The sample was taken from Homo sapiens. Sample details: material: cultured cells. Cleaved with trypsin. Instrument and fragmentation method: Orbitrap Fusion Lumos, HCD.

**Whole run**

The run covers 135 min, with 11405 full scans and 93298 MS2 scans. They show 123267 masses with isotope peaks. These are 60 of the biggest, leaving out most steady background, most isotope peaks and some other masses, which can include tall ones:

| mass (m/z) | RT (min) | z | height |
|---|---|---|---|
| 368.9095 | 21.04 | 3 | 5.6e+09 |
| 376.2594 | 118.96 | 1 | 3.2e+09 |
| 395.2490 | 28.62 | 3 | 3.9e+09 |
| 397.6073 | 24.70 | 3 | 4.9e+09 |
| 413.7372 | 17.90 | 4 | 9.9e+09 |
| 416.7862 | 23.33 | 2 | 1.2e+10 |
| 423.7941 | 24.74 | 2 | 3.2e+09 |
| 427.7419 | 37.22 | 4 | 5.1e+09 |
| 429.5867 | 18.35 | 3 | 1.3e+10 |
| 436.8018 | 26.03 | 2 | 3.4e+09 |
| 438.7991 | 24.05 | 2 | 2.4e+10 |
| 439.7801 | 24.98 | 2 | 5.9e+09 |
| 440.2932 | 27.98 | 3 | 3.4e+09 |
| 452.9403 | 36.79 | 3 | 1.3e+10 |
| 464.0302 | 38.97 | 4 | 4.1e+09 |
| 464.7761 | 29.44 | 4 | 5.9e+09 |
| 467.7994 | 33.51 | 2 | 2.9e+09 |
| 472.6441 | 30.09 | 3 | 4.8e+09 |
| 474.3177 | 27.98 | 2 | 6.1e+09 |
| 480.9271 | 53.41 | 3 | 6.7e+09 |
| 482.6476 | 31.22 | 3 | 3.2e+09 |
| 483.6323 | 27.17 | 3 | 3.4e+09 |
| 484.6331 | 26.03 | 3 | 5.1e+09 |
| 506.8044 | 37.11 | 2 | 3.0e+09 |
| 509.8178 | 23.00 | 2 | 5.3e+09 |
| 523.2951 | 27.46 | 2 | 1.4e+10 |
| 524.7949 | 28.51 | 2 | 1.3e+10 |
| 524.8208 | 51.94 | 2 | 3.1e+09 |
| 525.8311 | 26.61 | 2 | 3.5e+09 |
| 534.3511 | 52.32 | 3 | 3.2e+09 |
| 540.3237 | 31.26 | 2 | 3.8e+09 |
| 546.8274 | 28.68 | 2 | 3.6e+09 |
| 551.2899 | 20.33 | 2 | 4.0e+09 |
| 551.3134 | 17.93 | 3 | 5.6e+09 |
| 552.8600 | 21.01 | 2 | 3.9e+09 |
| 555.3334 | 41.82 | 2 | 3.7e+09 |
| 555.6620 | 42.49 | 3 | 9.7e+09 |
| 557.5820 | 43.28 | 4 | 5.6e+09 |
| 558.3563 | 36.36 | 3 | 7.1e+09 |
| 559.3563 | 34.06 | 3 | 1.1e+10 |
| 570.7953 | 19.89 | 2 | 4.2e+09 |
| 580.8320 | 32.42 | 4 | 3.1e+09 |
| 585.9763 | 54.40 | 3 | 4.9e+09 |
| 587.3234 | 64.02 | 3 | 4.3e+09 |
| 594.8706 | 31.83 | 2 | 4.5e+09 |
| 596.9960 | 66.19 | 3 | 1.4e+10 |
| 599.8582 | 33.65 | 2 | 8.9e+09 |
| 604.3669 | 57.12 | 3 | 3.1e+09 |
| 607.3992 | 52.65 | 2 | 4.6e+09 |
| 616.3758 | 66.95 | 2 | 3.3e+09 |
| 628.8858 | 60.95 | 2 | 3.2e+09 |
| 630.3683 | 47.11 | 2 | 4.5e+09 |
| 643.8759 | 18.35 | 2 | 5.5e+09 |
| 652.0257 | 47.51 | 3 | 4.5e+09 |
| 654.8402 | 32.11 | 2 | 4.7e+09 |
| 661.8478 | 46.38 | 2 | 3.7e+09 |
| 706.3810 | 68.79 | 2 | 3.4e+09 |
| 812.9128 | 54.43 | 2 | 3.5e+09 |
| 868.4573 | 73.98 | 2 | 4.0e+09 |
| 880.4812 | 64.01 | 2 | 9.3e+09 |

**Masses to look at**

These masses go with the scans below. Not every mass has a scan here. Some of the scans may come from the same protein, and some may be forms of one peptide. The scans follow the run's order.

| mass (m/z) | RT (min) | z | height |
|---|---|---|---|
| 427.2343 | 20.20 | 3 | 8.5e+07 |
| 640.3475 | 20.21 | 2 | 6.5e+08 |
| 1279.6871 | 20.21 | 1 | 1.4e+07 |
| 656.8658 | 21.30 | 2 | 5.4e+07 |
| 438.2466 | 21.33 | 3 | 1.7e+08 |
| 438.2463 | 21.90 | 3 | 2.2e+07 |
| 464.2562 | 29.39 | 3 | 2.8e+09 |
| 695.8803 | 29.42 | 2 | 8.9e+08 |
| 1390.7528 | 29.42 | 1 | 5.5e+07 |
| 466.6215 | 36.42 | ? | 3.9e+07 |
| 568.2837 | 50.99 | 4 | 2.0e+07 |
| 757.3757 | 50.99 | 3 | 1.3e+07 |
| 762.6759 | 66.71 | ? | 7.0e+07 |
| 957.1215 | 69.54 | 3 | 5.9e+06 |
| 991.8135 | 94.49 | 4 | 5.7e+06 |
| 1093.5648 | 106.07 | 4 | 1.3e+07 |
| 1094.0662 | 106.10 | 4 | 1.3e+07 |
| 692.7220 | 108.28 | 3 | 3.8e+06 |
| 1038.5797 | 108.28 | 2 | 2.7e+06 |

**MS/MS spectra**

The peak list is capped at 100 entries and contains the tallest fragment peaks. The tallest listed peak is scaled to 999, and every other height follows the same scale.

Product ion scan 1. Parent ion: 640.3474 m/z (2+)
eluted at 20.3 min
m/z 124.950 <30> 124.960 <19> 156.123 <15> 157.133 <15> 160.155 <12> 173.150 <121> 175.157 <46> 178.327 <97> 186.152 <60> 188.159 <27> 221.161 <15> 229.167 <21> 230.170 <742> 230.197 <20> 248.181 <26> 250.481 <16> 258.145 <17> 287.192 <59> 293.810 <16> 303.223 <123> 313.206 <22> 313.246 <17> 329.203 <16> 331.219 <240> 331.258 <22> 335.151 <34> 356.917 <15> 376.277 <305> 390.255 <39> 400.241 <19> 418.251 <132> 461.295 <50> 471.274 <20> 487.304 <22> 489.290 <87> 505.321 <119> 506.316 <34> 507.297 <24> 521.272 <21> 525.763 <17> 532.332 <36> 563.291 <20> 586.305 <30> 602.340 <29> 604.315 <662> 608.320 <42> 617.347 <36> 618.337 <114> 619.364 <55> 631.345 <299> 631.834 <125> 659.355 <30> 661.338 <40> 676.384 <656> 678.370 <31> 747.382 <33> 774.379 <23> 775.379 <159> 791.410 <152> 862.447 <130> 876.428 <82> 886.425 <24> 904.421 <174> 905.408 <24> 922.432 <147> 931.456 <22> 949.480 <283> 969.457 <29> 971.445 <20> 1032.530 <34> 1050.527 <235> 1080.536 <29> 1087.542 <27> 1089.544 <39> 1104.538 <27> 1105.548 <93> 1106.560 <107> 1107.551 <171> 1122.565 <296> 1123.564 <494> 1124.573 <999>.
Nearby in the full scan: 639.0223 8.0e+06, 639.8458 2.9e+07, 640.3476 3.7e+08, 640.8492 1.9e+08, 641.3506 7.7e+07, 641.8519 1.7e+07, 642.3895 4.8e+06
Interpreted peaks: y1 +K[TMT6plex] at 376.28, y2 +E at 505.32, y3 +N at 619.36, y4 +G at 676.38, y5 +D at 791.41, y6 +A at 862.45, y7 +S at 949.48, b1 +[TMT6plex]-T at 331.22, b2 +S at 418.25, b3 +A at 489.29, b4 +D at 604.32, b5 +G at 661.34, b6 +N at 775.38, b7 +E at 904.42, y2-18 at 487.30, y3-17 at 602.34, y4-17 at 659.36, y5-17 at 774.38, b2-18 at 400.24, b3-18 at 471.27, b4-18 at 586.31, a1 at 303.22, a2 at 390.26, a3 at 461.30, a6 at 747.38, a7 at 876.43, p-18^2+ at 631.35, p-17^2+ at 631.83, whole tag at 230.17
Possible sequences:
1. [TMT6plex]-TSADGNEK[TMT6plex] (high, 99%)
Protein: 14-3-3 protein gamma (YWHAG, P61981)

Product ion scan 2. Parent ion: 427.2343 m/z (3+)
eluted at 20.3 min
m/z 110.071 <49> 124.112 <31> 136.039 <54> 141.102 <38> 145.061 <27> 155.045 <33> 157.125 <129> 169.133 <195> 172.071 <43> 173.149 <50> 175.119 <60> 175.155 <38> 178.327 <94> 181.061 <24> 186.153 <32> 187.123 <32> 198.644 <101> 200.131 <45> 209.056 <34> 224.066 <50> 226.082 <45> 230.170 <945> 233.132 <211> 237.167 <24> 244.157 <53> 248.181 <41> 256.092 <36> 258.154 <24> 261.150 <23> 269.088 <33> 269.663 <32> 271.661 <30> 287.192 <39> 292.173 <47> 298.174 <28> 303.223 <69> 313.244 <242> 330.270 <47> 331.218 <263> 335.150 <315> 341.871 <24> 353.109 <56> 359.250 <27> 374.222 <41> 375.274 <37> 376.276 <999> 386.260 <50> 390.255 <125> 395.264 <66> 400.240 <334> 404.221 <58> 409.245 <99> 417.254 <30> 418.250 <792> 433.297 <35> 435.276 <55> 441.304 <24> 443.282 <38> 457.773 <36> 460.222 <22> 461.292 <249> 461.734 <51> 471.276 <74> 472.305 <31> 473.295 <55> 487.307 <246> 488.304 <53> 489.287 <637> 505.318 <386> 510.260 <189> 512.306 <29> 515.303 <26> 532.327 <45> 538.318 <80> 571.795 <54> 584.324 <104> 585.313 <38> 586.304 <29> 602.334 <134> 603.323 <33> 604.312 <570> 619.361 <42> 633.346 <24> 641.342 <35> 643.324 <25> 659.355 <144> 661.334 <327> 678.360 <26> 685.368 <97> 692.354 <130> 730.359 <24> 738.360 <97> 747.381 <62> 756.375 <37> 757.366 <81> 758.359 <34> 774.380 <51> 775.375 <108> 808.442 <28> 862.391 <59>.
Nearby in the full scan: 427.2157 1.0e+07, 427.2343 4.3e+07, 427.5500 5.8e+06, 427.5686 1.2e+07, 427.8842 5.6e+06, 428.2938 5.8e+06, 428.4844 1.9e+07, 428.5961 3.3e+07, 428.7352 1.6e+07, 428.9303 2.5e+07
The same neutral mass as scan 1, at another charge and at about the same time. The peaks in common include scan 1's b2, b3, b4, b5, b6, y1, y2 and y3.
Interpreted peaks: y1 +K[TMT6plex] at 376.28, y2 +E at 505.32, y3 +N at 619.36, b1 +[TMT6plex]-T at 331.22, b2 +S at 418.25, b3 +A at 489.29, b4 +D at 604.31, b5 +G at 661.33, b6 +N at 775.38, y1-17 at 359.25, y2-18 at 487.31, y2-18^2+ at 244.16, y3-17 at 602.33, y4-17 at 659.36, y5-17 at 774.38, b2-18 at 400.24, b3-18 at 471.28, b4-18 at 586.30, b5-18 at 643.32, b6-18 at 757.37, a1 at 303.22, a2 at 390.26, a3 at 461.29, a6 at 747.38, internal GN at 172.07, whole tag at 230.17
Possible sequences:
1. [TMT6plex]-TSADGNEK[TMT6plex] (high, 99%)
Protein: 14-3-3 protein gamma (YWHAG, P61981)

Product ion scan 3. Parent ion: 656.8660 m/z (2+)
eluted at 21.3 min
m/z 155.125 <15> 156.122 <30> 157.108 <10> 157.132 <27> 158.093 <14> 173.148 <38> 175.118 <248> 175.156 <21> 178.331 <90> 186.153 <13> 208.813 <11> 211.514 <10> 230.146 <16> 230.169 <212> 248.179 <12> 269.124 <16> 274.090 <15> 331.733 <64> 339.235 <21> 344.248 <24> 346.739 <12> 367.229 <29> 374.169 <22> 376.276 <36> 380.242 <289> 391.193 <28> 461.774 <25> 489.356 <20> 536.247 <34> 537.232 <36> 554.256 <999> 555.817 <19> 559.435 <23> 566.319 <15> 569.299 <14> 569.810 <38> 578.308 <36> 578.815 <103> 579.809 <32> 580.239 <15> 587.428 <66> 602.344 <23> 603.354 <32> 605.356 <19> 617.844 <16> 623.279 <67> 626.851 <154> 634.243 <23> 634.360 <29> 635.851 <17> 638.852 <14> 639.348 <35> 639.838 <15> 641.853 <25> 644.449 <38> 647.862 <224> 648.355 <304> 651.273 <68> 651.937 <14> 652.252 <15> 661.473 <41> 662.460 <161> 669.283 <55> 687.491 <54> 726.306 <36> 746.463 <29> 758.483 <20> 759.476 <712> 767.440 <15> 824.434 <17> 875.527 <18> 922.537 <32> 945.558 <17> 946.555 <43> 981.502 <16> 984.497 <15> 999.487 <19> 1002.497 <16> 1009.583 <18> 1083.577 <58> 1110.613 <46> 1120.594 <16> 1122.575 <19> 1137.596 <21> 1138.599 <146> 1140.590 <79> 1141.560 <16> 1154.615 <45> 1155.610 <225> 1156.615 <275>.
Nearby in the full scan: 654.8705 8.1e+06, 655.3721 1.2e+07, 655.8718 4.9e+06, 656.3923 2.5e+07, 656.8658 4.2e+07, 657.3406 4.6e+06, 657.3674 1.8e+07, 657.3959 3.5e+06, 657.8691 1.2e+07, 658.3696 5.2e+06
Interpreted peaks: y1 +R at 175.12, y3 +SE at 391.19, y4 +Y at 554.26, y5 +N[Deamidated] at 669.28, y6 +G at 726.31, b1 +[TMT6plex]-K[TMT6plex] at 587.43, b2 +G at 644.45, b3 +N[Deamidated] at 759.48, b4 +Y at 922.54, b4^2+ at 461.77, b6^2+ +SE at 569.81, y1-18 at 157.11, y1-17 at 158.09, y3-17 at 374.17, y4-18 at 536.25, y4-17 at 537.23, y5-18 at 651.27, y5-17 at 652.25, b6-18 at 1120.59, a1 at 559.44, p-18^2+ at 647.86, p-17^2+ at 648.36, whole tag at 230.17
Possible sequences:
1. [TMT6plex]-K[TMT6plex]GN[Deamidated]YSER (high, 99%)
Protein: Histone H2A type 1-B/E (H2AC4, P04908) (or a close relative)

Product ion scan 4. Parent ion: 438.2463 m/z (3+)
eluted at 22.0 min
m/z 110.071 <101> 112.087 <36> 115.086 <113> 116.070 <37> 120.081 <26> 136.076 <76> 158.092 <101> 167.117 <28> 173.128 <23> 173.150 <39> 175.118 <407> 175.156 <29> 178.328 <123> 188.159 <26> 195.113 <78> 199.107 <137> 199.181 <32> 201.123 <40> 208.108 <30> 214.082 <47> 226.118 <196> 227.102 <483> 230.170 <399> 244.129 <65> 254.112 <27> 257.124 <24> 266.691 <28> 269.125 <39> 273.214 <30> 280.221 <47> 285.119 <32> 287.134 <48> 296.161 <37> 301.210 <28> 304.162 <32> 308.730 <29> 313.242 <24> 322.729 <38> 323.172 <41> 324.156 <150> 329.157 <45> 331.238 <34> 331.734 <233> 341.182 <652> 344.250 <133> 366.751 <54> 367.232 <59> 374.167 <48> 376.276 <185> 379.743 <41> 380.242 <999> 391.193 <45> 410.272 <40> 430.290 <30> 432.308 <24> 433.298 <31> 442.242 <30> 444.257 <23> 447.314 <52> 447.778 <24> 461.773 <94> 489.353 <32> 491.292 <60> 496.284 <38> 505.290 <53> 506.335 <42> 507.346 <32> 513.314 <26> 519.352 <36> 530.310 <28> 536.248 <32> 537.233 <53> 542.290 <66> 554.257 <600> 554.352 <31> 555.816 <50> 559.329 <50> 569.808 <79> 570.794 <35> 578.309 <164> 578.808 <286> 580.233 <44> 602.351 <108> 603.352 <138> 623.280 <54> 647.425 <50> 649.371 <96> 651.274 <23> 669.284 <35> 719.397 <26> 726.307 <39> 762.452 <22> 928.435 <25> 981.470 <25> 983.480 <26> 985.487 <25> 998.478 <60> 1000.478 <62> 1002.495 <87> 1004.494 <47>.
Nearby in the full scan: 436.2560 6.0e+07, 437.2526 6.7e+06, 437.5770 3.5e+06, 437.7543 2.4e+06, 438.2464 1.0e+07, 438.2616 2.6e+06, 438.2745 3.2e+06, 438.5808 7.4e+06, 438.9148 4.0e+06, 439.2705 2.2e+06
The same neutral mass as scan 3, at another charge. The peaks in common include scan 3's b4^2+, b6^2+, y1, y3, y4, y5 and y6.
Interpreted peaks: y1 +R at 175.12, y2 +E at 304.16, y3 +S at 391.19, y4 +Y at 554.26, y5 +N[Deamidated] at 669.28, y6 +G at 726.31, b2^2+ +[TMT6plex]-K[TMT6plex]G at 322.73, b3^2+ +N[Deamidated] at 380.24, b4^2+ +Y at 461.77, b5^2+ +S at 505.29, b6^2+ +E at 569.81, y1-17 at 158.09, y2-17 at 287.13, y3-17 at 374.17, y4-18 at 536.25, y4-17 at 537.23, y5-18 at 651.27, b5-18^2+ at 496.28, Imm-R-17 at 112.09, Imm-Y at 136.08, whole tag at 230.17
Possible sequences:
1. [TMT6plex]-K[TMT6plex]GN[Deamidated]YSER (high, 99%)
Protein: Histone H2A type 1-B/E (H2AC4, P04908) (or a close relative)

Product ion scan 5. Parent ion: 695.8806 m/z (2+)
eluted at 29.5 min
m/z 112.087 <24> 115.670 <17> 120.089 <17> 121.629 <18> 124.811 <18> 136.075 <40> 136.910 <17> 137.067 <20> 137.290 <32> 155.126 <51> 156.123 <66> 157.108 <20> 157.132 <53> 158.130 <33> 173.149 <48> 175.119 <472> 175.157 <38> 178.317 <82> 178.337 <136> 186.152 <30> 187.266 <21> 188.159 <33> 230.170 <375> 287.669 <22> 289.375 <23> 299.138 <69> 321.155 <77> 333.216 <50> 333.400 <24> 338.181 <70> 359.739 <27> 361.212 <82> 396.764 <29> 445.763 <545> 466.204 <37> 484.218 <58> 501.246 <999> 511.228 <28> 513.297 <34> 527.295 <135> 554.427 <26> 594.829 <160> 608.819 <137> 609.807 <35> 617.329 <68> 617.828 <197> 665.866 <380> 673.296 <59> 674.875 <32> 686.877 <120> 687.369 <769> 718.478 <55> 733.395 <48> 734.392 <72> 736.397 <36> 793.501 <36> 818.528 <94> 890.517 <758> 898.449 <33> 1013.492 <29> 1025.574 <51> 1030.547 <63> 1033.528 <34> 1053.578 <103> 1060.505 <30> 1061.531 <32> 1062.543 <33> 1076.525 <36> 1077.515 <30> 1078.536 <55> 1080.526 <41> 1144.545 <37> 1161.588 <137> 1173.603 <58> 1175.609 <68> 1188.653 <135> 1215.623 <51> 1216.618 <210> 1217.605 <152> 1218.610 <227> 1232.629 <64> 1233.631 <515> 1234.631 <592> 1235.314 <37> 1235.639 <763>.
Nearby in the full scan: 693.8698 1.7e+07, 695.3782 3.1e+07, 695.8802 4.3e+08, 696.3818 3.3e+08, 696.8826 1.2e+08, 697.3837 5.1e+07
Interpreted peaks: y1 +R at 175.12, y2 +Y at 338.18, y3 +Y at 501.25, y5 +GD at 673.30, y6 +K[TMT6plex] at 1030.55, b1 +[TMT6plex]-M at 361.21, b2 +K[TMT6plex] at 718.48, b4 +GD at 890.52, b4^2+ at 445.76, b5 +Y at 1053.58, b5^2+ at 527.30, b6^2+ +Y at 608.82, y1-18 at 157.11, y2-17 at 321.16, y3-17 at 484.22, a1 at 333.22, p-18^2+ at 686.88, p-17^2+ at 687.37, Imm-R-17 at 112.09, Imm-Y at 136.08, whole tag at 230.17
Possible sequences:
1. [TMT6plex]-MK[TMT6plex]GDYYR (high, 98%)
Protein: 14-3-3 protein gamma (YWHAG, P61981) (or a close relative)

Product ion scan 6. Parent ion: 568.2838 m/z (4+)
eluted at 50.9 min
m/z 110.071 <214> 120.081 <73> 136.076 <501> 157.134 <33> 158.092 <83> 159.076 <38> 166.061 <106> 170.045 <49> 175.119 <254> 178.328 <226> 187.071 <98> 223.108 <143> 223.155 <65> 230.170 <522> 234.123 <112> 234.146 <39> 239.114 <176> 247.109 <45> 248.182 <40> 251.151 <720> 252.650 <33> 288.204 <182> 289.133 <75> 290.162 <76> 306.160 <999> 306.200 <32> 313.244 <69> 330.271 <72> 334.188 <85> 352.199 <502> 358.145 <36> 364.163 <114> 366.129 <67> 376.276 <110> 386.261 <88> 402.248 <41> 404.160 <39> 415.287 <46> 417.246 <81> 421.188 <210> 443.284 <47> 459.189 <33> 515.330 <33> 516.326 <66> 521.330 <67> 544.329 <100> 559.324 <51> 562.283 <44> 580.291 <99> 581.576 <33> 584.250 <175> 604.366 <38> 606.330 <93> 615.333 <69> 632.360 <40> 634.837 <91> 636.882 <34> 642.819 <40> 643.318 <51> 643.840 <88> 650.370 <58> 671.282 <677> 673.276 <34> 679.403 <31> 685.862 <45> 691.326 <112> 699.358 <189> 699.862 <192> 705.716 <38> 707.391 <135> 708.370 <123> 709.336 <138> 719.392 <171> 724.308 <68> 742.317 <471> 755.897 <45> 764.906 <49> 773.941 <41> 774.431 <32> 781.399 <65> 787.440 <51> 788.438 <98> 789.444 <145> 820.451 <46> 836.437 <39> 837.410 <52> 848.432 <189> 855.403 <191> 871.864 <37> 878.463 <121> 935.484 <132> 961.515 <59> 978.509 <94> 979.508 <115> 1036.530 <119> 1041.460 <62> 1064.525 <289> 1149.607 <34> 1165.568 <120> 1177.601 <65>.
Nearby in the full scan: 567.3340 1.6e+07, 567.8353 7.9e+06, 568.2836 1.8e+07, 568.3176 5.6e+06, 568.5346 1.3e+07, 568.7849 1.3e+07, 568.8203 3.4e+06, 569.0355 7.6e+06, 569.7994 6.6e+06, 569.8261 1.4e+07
Interpreted peaks: y1 +R at 175.12, y2 +M at 306.16, y3 +D at 421.19, y4 +Y at 584.25, y5 +S at 671.28, y6 +A at 742.32, y7 +L at 855.40, y9 +GE at 1041.46, y10^2+ +K[TMT6plex] at 699.86, y11^2+ +Y at 781.40, b2 +IH at 251.15, b3 +T at 352.20, b5 +PM at 580.29, b6 +E at 709.34, b8^2+ +YK[TMT6plex] at 615.33, b9^2+ +G at 643.84, b10^2+ +E at 708.37, b11^2+ +L at 764.91, y1-17 at 158.09, y2-17 at 289.13, y3-17 at 404.16, y6-18 at 724.31, y12-17^2+ at 837.41, b3-18 at 334.19, b5-18 at 562.28, b6-18 at 691.33, b8-18^2+ at 606.33, b9-18^2+ at 634.84, b10-18^2+ at 699.36, b11-18^2+ at 755.90, a2 at 223.16, internal AS at 159.08, internal GE at 187.07, internal HT at 239.11, internal PME at 358.15, internal SYD at 366.13, internal K[TMT6plex]G at 415.29, internal TPME at 459.19, internal YK[TMT6plex] at 521.33, internal K[TMT6plex]GE at 544.33, internal EYK[TMT6plex]-18 at 632.36, internal EYK[TMT6plex] at 650.37, internal EYK[TMT6plex]G at 707.39, internal PMEYK[TMT6plex] at 878.46, internal PMEYK[TMT6plex]G at 935.48, Imm-H at 110.07, Imm-Y at 136.08, whole tag at 230.17
Possible sequences:
1. IHTPMEYK[TMT6plex]GELASYDMR (high, 99%)
Protein: Isocitrate dehydrogenase [NAD] subunit beta, mitochondrial (IDH3B, O43837)

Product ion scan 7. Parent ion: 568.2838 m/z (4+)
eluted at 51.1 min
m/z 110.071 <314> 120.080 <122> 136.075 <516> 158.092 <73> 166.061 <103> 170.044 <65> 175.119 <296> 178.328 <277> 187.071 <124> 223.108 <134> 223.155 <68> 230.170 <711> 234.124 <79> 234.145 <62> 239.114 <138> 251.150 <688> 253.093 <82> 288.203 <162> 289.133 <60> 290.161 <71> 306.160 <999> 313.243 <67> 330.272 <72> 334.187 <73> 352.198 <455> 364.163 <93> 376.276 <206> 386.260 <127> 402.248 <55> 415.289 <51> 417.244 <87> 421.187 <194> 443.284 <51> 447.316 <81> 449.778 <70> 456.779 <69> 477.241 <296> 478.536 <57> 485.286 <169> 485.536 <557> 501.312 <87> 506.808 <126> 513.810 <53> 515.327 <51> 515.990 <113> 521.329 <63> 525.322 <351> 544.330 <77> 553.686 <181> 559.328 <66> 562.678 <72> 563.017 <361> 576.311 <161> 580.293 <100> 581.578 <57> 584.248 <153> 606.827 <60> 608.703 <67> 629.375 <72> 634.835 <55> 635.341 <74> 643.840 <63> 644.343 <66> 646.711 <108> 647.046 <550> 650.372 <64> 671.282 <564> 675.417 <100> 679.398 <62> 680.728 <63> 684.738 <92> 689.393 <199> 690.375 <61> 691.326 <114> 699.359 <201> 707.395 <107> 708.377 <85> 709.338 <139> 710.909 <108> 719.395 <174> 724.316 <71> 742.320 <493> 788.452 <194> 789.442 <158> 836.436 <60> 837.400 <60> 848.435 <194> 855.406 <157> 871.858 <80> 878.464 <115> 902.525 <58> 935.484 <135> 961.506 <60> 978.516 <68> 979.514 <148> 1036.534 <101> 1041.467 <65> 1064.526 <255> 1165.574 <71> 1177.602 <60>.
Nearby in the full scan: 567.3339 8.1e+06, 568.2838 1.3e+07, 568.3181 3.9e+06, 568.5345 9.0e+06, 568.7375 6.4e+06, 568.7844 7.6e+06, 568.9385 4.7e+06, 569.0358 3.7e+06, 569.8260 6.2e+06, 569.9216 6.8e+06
Same precursor as scan 6 and at about the same time. Shared peaks include scan 6's y1, y2, y3, y4, y5, y6, y7 and y9.
Interpreted peaks: y1 +R at 175.12, y2 +M at 306.16, y3 +D at 421.19, y4 +Y at 584.25, y5 +S at 671.28, y6 +A at 742.32, y7 +L at 855.41, y9 +GE at 1041.47, b2 +IH at 251.15, b3 +T at 352.20, b5 +PM at 580.29, b6 +E at 709.34, b9^2+ +YK[TMT6plex]G at 643.84, y1-17 at 158.09, y2-17 at 289.13, y6-18 at 724.32, y7-18 at 837.40, b3-18 at 334.19, b6-18 at 691.33, b9-18^2+ at 634.84, b10-18^2+ at 699.36, a2 at 223.16, internal K[TMT6plex]GE at 544.33, internal EYK[TMT6plex] at 650.37, internal EYK[TMT6plex]G at 707.40, internal PMEYK[TMT6plex] at 878.46, internal PMEYK[TMT6plex]G at 935.48, Imm-H at 110.07, Imm-Y at 136.08, whole tag at 230.17, b9-18^2+ M+1 at 635.34, b9^2+ M+1 at 644.34
Possible sequences:
1. IHTPMEYK[TMT6plex]GELASYDMR (high, 99%)
Protein: Isocitrate dehydrogenase [NAD] subunit beta, mitochondrial (IDH3B, O43837)

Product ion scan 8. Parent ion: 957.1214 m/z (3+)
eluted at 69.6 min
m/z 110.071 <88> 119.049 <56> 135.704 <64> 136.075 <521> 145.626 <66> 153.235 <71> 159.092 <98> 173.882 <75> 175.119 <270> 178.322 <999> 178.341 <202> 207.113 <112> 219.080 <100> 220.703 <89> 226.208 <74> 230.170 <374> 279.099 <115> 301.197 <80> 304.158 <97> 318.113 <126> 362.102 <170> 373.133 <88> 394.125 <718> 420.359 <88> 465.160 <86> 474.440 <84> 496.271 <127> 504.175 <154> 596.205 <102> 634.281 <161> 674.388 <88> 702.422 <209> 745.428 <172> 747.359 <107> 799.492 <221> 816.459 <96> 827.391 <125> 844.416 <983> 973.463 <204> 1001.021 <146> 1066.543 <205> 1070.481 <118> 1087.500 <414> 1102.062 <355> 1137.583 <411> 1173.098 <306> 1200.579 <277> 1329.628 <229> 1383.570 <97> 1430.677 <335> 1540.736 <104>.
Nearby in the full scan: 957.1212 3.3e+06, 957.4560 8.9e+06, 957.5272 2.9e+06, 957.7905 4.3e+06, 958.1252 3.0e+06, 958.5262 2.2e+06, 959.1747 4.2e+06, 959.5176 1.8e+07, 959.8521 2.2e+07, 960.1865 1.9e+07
Interpreted peaks: y1 +R at 175.12, y2 +E at 304.16, y5 +SNE at 634.28, y6 +L at 747.36, y7 +P at 844.42, y8 +E at 973.46, y9 +N at 1087.50, y10 +L at 1200.58, y11 +E at 1329.63, y12 +T at 1430.68, y15^2+ +K[TMT6plex]NV at 1001.02, y16^2+ +M at 1066.54, y17^2+ +A at 1102.06, y18^2+ +A at 1137.58, y19^2+ +A at 1173.10, b2 +YD at 279.10, b3 +D at 394.13, b5 +MA at 596.21, b12 at 1540.74, y7-17 at 827.39, y9-17 at 1070.48, internal DMA at 318.11, internal DDM at 362.10, internal NEE at 373.13, internal AMK[TMT6plex]N at 674.39, internal MK[TMT6plex]NV at 702.42, Imm-Y at 136.08, whole tag at 230.17
Possible sequences:
1. YDDMAAAMK[TMT6plex]NVTELNEPLSNEER (high, 99%)
Protein: 14-3-3 protein gamma (YWHAG, P61981)

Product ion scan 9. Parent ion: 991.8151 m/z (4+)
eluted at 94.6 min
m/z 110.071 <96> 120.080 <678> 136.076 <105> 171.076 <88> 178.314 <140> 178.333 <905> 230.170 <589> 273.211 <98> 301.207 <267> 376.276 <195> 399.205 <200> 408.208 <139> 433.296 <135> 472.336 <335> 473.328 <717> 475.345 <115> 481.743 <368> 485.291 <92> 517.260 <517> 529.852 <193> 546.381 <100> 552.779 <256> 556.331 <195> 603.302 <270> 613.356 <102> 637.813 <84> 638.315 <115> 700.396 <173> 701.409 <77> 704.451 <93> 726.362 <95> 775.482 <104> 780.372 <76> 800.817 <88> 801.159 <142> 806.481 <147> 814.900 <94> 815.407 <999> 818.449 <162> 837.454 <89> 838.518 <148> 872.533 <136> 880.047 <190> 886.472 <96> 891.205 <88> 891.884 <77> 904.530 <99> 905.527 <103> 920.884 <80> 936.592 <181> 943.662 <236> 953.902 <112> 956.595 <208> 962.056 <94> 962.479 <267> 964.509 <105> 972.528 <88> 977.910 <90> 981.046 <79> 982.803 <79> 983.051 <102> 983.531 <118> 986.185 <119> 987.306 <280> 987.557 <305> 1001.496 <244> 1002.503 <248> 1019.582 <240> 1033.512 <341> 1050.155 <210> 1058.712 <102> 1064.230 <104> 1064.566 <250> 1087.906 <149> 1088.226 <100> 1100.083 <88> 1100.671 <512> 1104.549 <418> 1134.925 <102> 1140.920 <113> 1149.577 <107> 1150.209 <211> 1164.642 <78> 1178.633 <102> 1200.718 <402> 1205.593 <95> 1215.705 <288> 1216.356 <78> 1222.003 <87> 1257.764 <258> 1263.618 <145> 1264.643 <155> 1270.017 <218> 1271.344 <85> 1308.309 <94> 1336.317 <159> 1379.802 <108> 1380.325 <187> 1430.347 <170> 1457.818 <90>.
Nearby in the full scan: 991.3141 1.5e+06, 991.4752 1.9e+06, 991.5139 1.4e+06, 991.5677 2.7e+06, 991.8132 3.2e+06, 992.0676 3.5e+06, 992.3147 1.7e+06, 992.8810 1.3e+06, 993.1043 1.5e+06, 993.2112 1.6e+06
Interpreted peaks: y1 +K[TMT6plex] at 376.28, y2 +P at 473.33, y4 +K[TMT6plex]I at 943.66, y4^2+ at 472.34, y5 +D at 1058.71, y5^2+ at 529.85, y9^2+ at 880.05, y10^2+ +L at 936.59, y12^2+ +NL at 1050.16, y13^2+ +T at 1100.67, y14^2+ +V at 1150.21, y15^2+ +T at 1200.72, y15^3+ at 800.82, y16^3+ +L at 838.52, y18^2+ +GT at 1336.32, y18^3+ at 891.21, y20^2+ +TS at 1430.35, y20^3+ at 953.90, b1 +[TMT6plex]-A at 301.21, b3 +PS at 485.29, b4 +A at 556.33, b5 +G at 613.36, b7 +SD at 815.41, b8 +F at 962.48, b9 +A at 1033.51, b10 +A at 1104.55, b11 +T at 1205.59, a1 at 273.21, p-17^4+ at 987.31, Imm-F at 120.08, whole tag at 230.17, p-17^4+ M+1 at 987.56
Possible sequences:
1. [TMT6plex]-APSAGSDFAATSGTLTVTNLLEK[TMT6plex]VDDK[TMT6plex]IPK[TMT6plex] with an M+1 precursor (high, 99%)
Protein: ATPase family gene 2 protein homolog A (AFG2A, Q8NB90)

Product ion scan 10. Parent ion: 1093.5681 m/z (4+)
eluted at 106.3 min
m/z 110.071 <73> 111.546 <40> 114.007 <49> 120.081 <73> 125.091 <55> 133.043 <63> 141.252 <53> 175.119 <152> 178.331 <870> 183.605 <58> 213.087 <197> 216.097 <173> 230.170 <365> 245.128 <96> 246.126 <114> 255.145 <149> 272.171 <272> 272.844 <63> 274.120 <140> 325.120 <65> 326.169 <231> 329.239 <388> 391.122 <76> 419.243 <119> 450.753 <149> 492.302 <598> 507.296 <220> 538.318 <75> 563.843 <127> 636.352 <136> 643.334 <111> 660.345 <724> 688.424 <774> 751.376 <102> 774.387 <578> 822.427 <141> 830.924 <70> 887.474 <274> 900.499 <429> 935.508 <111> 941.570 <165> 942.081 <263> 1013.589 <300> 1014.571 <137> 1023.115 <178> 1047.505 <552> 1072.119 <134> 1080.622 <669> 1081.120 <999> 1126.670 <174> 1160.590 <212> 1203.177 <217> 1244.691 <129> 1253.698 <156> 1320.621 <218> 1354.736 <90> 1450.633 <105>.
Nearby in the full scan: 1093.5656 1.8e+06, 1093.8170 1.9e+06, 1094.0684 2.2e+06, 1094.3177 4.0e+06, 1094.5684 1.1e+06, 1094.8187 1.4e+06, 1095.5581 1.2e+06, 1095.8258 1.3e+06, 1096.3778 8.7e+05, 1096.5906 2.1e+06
Interpreted peaks: y1 +R at 175.12, y2 +P at 272.17, y3 +F at 419.24, y6 +PGS at 660.35, y7 +N at 774.39, y8 +I at 887.47, y9 +C[Carbamidomethyl] at 1047.51, y10 +L at 1160.59, y11 +C[Carbamidomethyl] at 1320.62, b1 +[TMT6plex]-V at 329.24, b2 +Y at 492.30, b4 +PV at 688.42, b6 +PD at 900.50, b7 +L at 1013.59, b8 +L at 1126.67, b13^2+ at 941.57, b14^2+ +Y at 1023.12, b15^2+ +D at 1080.62, y2-17 at 255.15, y4-17^2+ at 245.13, b18-17^2+ at 1244.69, internal PD at 213.09, internal TN at 216.10, internal C[Carbamidomethyl]L-28 at 246.13, internal C[Carbamidomethyl]L at 274.12, internal PDL at 326.17, internal DK[TMT6plex]Y at 636.35, Imm-F at 120.08, Imm-C(cam) at 133.04, whole tag at 230.17, b15^2+ M+1 at 1081.12
Possible sequences:
1. [TMT6plex]-VYPVPDLLVIADK[TMT6plex]YDPFTTTNTEC[Carbamidomethyl]LC[Carbamidomethyl]INPGSFPR (high, 99%)
Protein: DNA polymerase epsilon subunit 2 (POLE2, P56282)

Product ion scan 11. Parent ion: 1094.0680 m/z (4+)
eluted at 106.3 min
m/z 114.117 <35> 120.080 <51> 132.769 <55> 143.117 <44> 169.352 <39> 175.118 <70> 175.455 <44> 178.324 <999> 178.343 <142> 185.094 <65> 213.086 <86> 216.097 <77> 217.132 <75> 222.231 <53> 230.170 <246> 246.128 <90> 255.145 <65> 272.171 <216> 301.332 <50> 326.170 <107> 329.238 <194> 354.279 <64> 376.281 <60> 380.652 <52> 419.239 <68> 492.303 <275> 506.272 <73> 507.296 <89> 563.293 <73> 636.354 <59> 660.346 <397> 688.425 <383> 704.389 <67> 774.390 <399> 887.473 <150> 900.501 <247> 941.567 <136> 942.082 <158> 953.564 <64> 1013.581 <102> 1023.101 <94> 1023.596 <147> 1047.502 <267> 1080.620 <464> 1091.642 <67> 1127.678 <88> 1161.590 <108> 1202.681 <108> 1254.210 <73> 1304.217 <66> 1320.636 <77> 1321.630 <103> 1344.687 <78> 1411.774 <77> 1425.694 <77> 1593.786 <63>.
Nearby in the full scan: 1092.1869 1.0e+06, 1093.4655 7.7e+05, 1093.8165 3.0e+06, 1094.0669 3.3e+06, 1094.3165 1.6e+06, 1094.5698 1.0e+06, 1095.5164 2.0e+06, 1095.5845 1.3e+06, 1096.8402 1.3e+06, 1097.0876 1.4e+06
Interpreted peaks: y1 +R at 175.12, y2 +P at 272.17, y3 +F at 419.24, y4 +S at 506.27, y5 +G at 563.29, y6 +P at 660.35, y7 +N at 774.39, y8 +I at 887.47, y9 +C[Carbamidomethyl] at 1047.50, b1 +[TMT6plex]-V at 329.24, b2 +Y at 492.30, b4 +PV at 688.43, b6 +PD at 900.50, b7 +L at 1013.58, b13^2+ at 941.57, b14^2+ +Y at 1023.10, b15^2+ +D at 1080.62, b17^2+ +PF at 1202.68, y2-17 at 255.15, internal PD at 213.09, internal TN at 216.10, internal PDL at 326.17, internal DK[TMT6plex]Y at 636.35, Imm-F at 120.08, whole tag at 230.17, b14^2+ M+1 at 1023.60
Possible sequences:
1. [TMT6plex]-VYPVPDLLVIADK[TMT6plex]YDPFTTTNTEC[Carbamidomethyl]LC[Carbamidomethyl]INPGSFPR with an M+2 precursor (high, 98%)
Protein: DNA polymerase epsilon subunit 2 (POLE2, P56282)

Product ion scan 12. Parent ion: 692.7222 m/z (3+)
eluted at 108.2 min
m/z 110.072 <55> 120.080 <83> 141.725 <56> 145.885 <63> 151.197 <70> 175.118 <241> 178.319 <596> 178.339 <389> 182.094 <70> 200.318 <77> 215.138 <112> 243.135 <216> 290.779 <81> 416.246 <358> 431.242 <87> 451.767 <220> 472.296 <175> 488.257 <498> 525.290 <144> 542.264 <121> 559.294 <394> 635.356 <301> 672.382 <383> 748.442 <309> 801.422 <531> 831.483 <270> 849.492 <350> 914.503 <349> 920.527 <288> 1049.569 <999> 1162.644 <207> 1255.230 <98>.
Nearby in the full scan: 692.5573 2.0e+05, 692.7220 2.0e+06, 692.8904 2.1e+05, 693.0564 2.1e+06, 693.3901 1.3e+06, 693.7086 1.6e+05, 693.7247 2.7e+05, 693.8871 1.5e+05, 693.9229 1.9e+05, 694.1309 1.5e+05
Interpreted peaks: y1 +R at 175.12, y5 at 488.26, y6 +A at 559.29, y7 +L at 672.38, y8 +E at 801.42, y9 +L at 914.50, b2 +[TMT6plex]-LE at 472.30, b3 +Y at 635.36, b4 +L at 748.44, b5 +T at 849.49, b6 +A at 920.53, b7 +E at 1049.57, b8 +I at 1162.64, y6-17 at 542.26, b5-18 at 831.48, internal LT at 215.14, internal EI at 243.14
Possible sequences:
1. [TMT6plex]-LEYLTAEILELAGNAAR (high, 99%)
Protein: Histone H2A type 1-B/E (H2AC4, P04908) (or a close relative)

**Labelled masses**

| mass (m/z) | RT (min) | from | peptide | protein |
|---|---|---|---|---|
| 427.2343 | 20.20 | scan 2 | [TMT6plex]-TSADGNEK[TMT6plex] | YWHAG |
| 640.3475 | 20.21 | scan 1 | [TMT6plex]-TSADGNEK[TMT6plex] | YWHAG |
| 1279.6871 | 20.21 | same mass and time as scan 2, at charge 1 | [TMT6plex]-TSADGNEK[TMT6plex] | YWHAG |
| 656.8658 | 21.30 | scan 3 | [TMT6plex]-K[TMT6plex]GN[Deamidated]YSER | H2AC4 (or a close relative) |
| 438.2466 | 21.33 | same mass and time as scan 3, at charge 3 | [TMT6plex]-K[TMT6plex]GN[Deamidated]YSER | H2AC4 (or a close relative) |
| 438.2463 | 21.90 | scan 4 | [TMT6plex]-K[TMT6plex]GN[Deamidated]YSER | H2AC4 (or a close relative) |
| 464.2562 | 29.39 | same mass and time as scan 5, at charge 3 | [TMT6plex]-MK[TMT6plex]GDYYR | YWHAG (or a close relative) |
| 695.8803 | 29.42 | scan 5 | [TMT6plex]-MK[TMT6plex]GDYYR | YWHAG (or a close relative) |
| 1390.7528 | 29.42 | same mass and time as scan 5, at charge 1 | [TMT6plex]-MK[TMT6plex]GDYYR | YWHAG (or a close relative) |
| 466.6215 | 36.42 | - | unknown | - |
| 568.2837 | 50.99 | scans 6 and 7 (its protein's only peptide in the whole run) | IHTPMEYK[TMT6plex]GELASYDMR | IDH3B (rests on one peptide) |
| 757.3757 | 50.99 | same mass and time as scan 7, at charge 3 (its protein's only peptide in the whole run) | IHTPMEYK[TMT6plex]GELASYDMR | IDH3B (rests on one peptide) |
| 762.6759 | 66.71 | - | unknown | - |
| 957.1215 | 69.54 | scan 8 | YDDMAAAMK[TMT6plex]NVTELNEPLSNEER | YWHAG |
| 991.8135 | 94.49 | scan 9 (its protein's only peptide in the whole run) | [TMT6plex]-APSAGSDFAATSGTLTVTNLLEK[TMT6plex]VDDK[TMT6plex]IPK[TMT6plex] with an M+1 precursor | AFG2A (rests on one peptide) |
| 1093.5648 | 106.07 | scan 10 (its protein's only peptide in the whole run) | [TMT6plex]-VYPVPDLLVIADK[TMT6plex]YDPFTTTNTEC[Carbamidomethyl]LC[Carbamidomethyl]INPGSFPR | POLE2 (rests on one peptide) |
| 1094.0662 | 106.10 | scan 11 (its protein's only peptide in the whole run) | [TMT6plex]-VYPVPDLLVIADK[TMT6plex]YDPFTTTNTEC[Carbamidomethyl]LC[Carbamidomethyl]INPGSFPR with an M+2 precursor | POLE2 (rests on one peptide) |
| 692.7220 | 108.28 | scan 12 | [TMT6plex]-LEYLTAEILELAGNAAR | H2AC4 (or a close relative) |
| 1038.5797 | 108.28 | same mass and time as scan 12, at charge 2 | [TMT6plex]-LEYLTAEILELAGNAAR | H2AC4 (or a close relative) |

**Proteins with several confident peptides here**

- Scans 1, 2, 5 and 8: 3 peptides of 14-3-3 protein gamma (YWHAG, P61981). These scans cover residues 20-42, 70-77 and 126-132 of its 247 residues. 1 of the peptides could also come from a close relative.
- Scans 3, 4 and 12: 2 peptides of Histone H2A type 1-B/E (H2AC4, P04908). These scans cover residues 37-43 and 56-72 of its 130 residues. Each could also come from a close relative.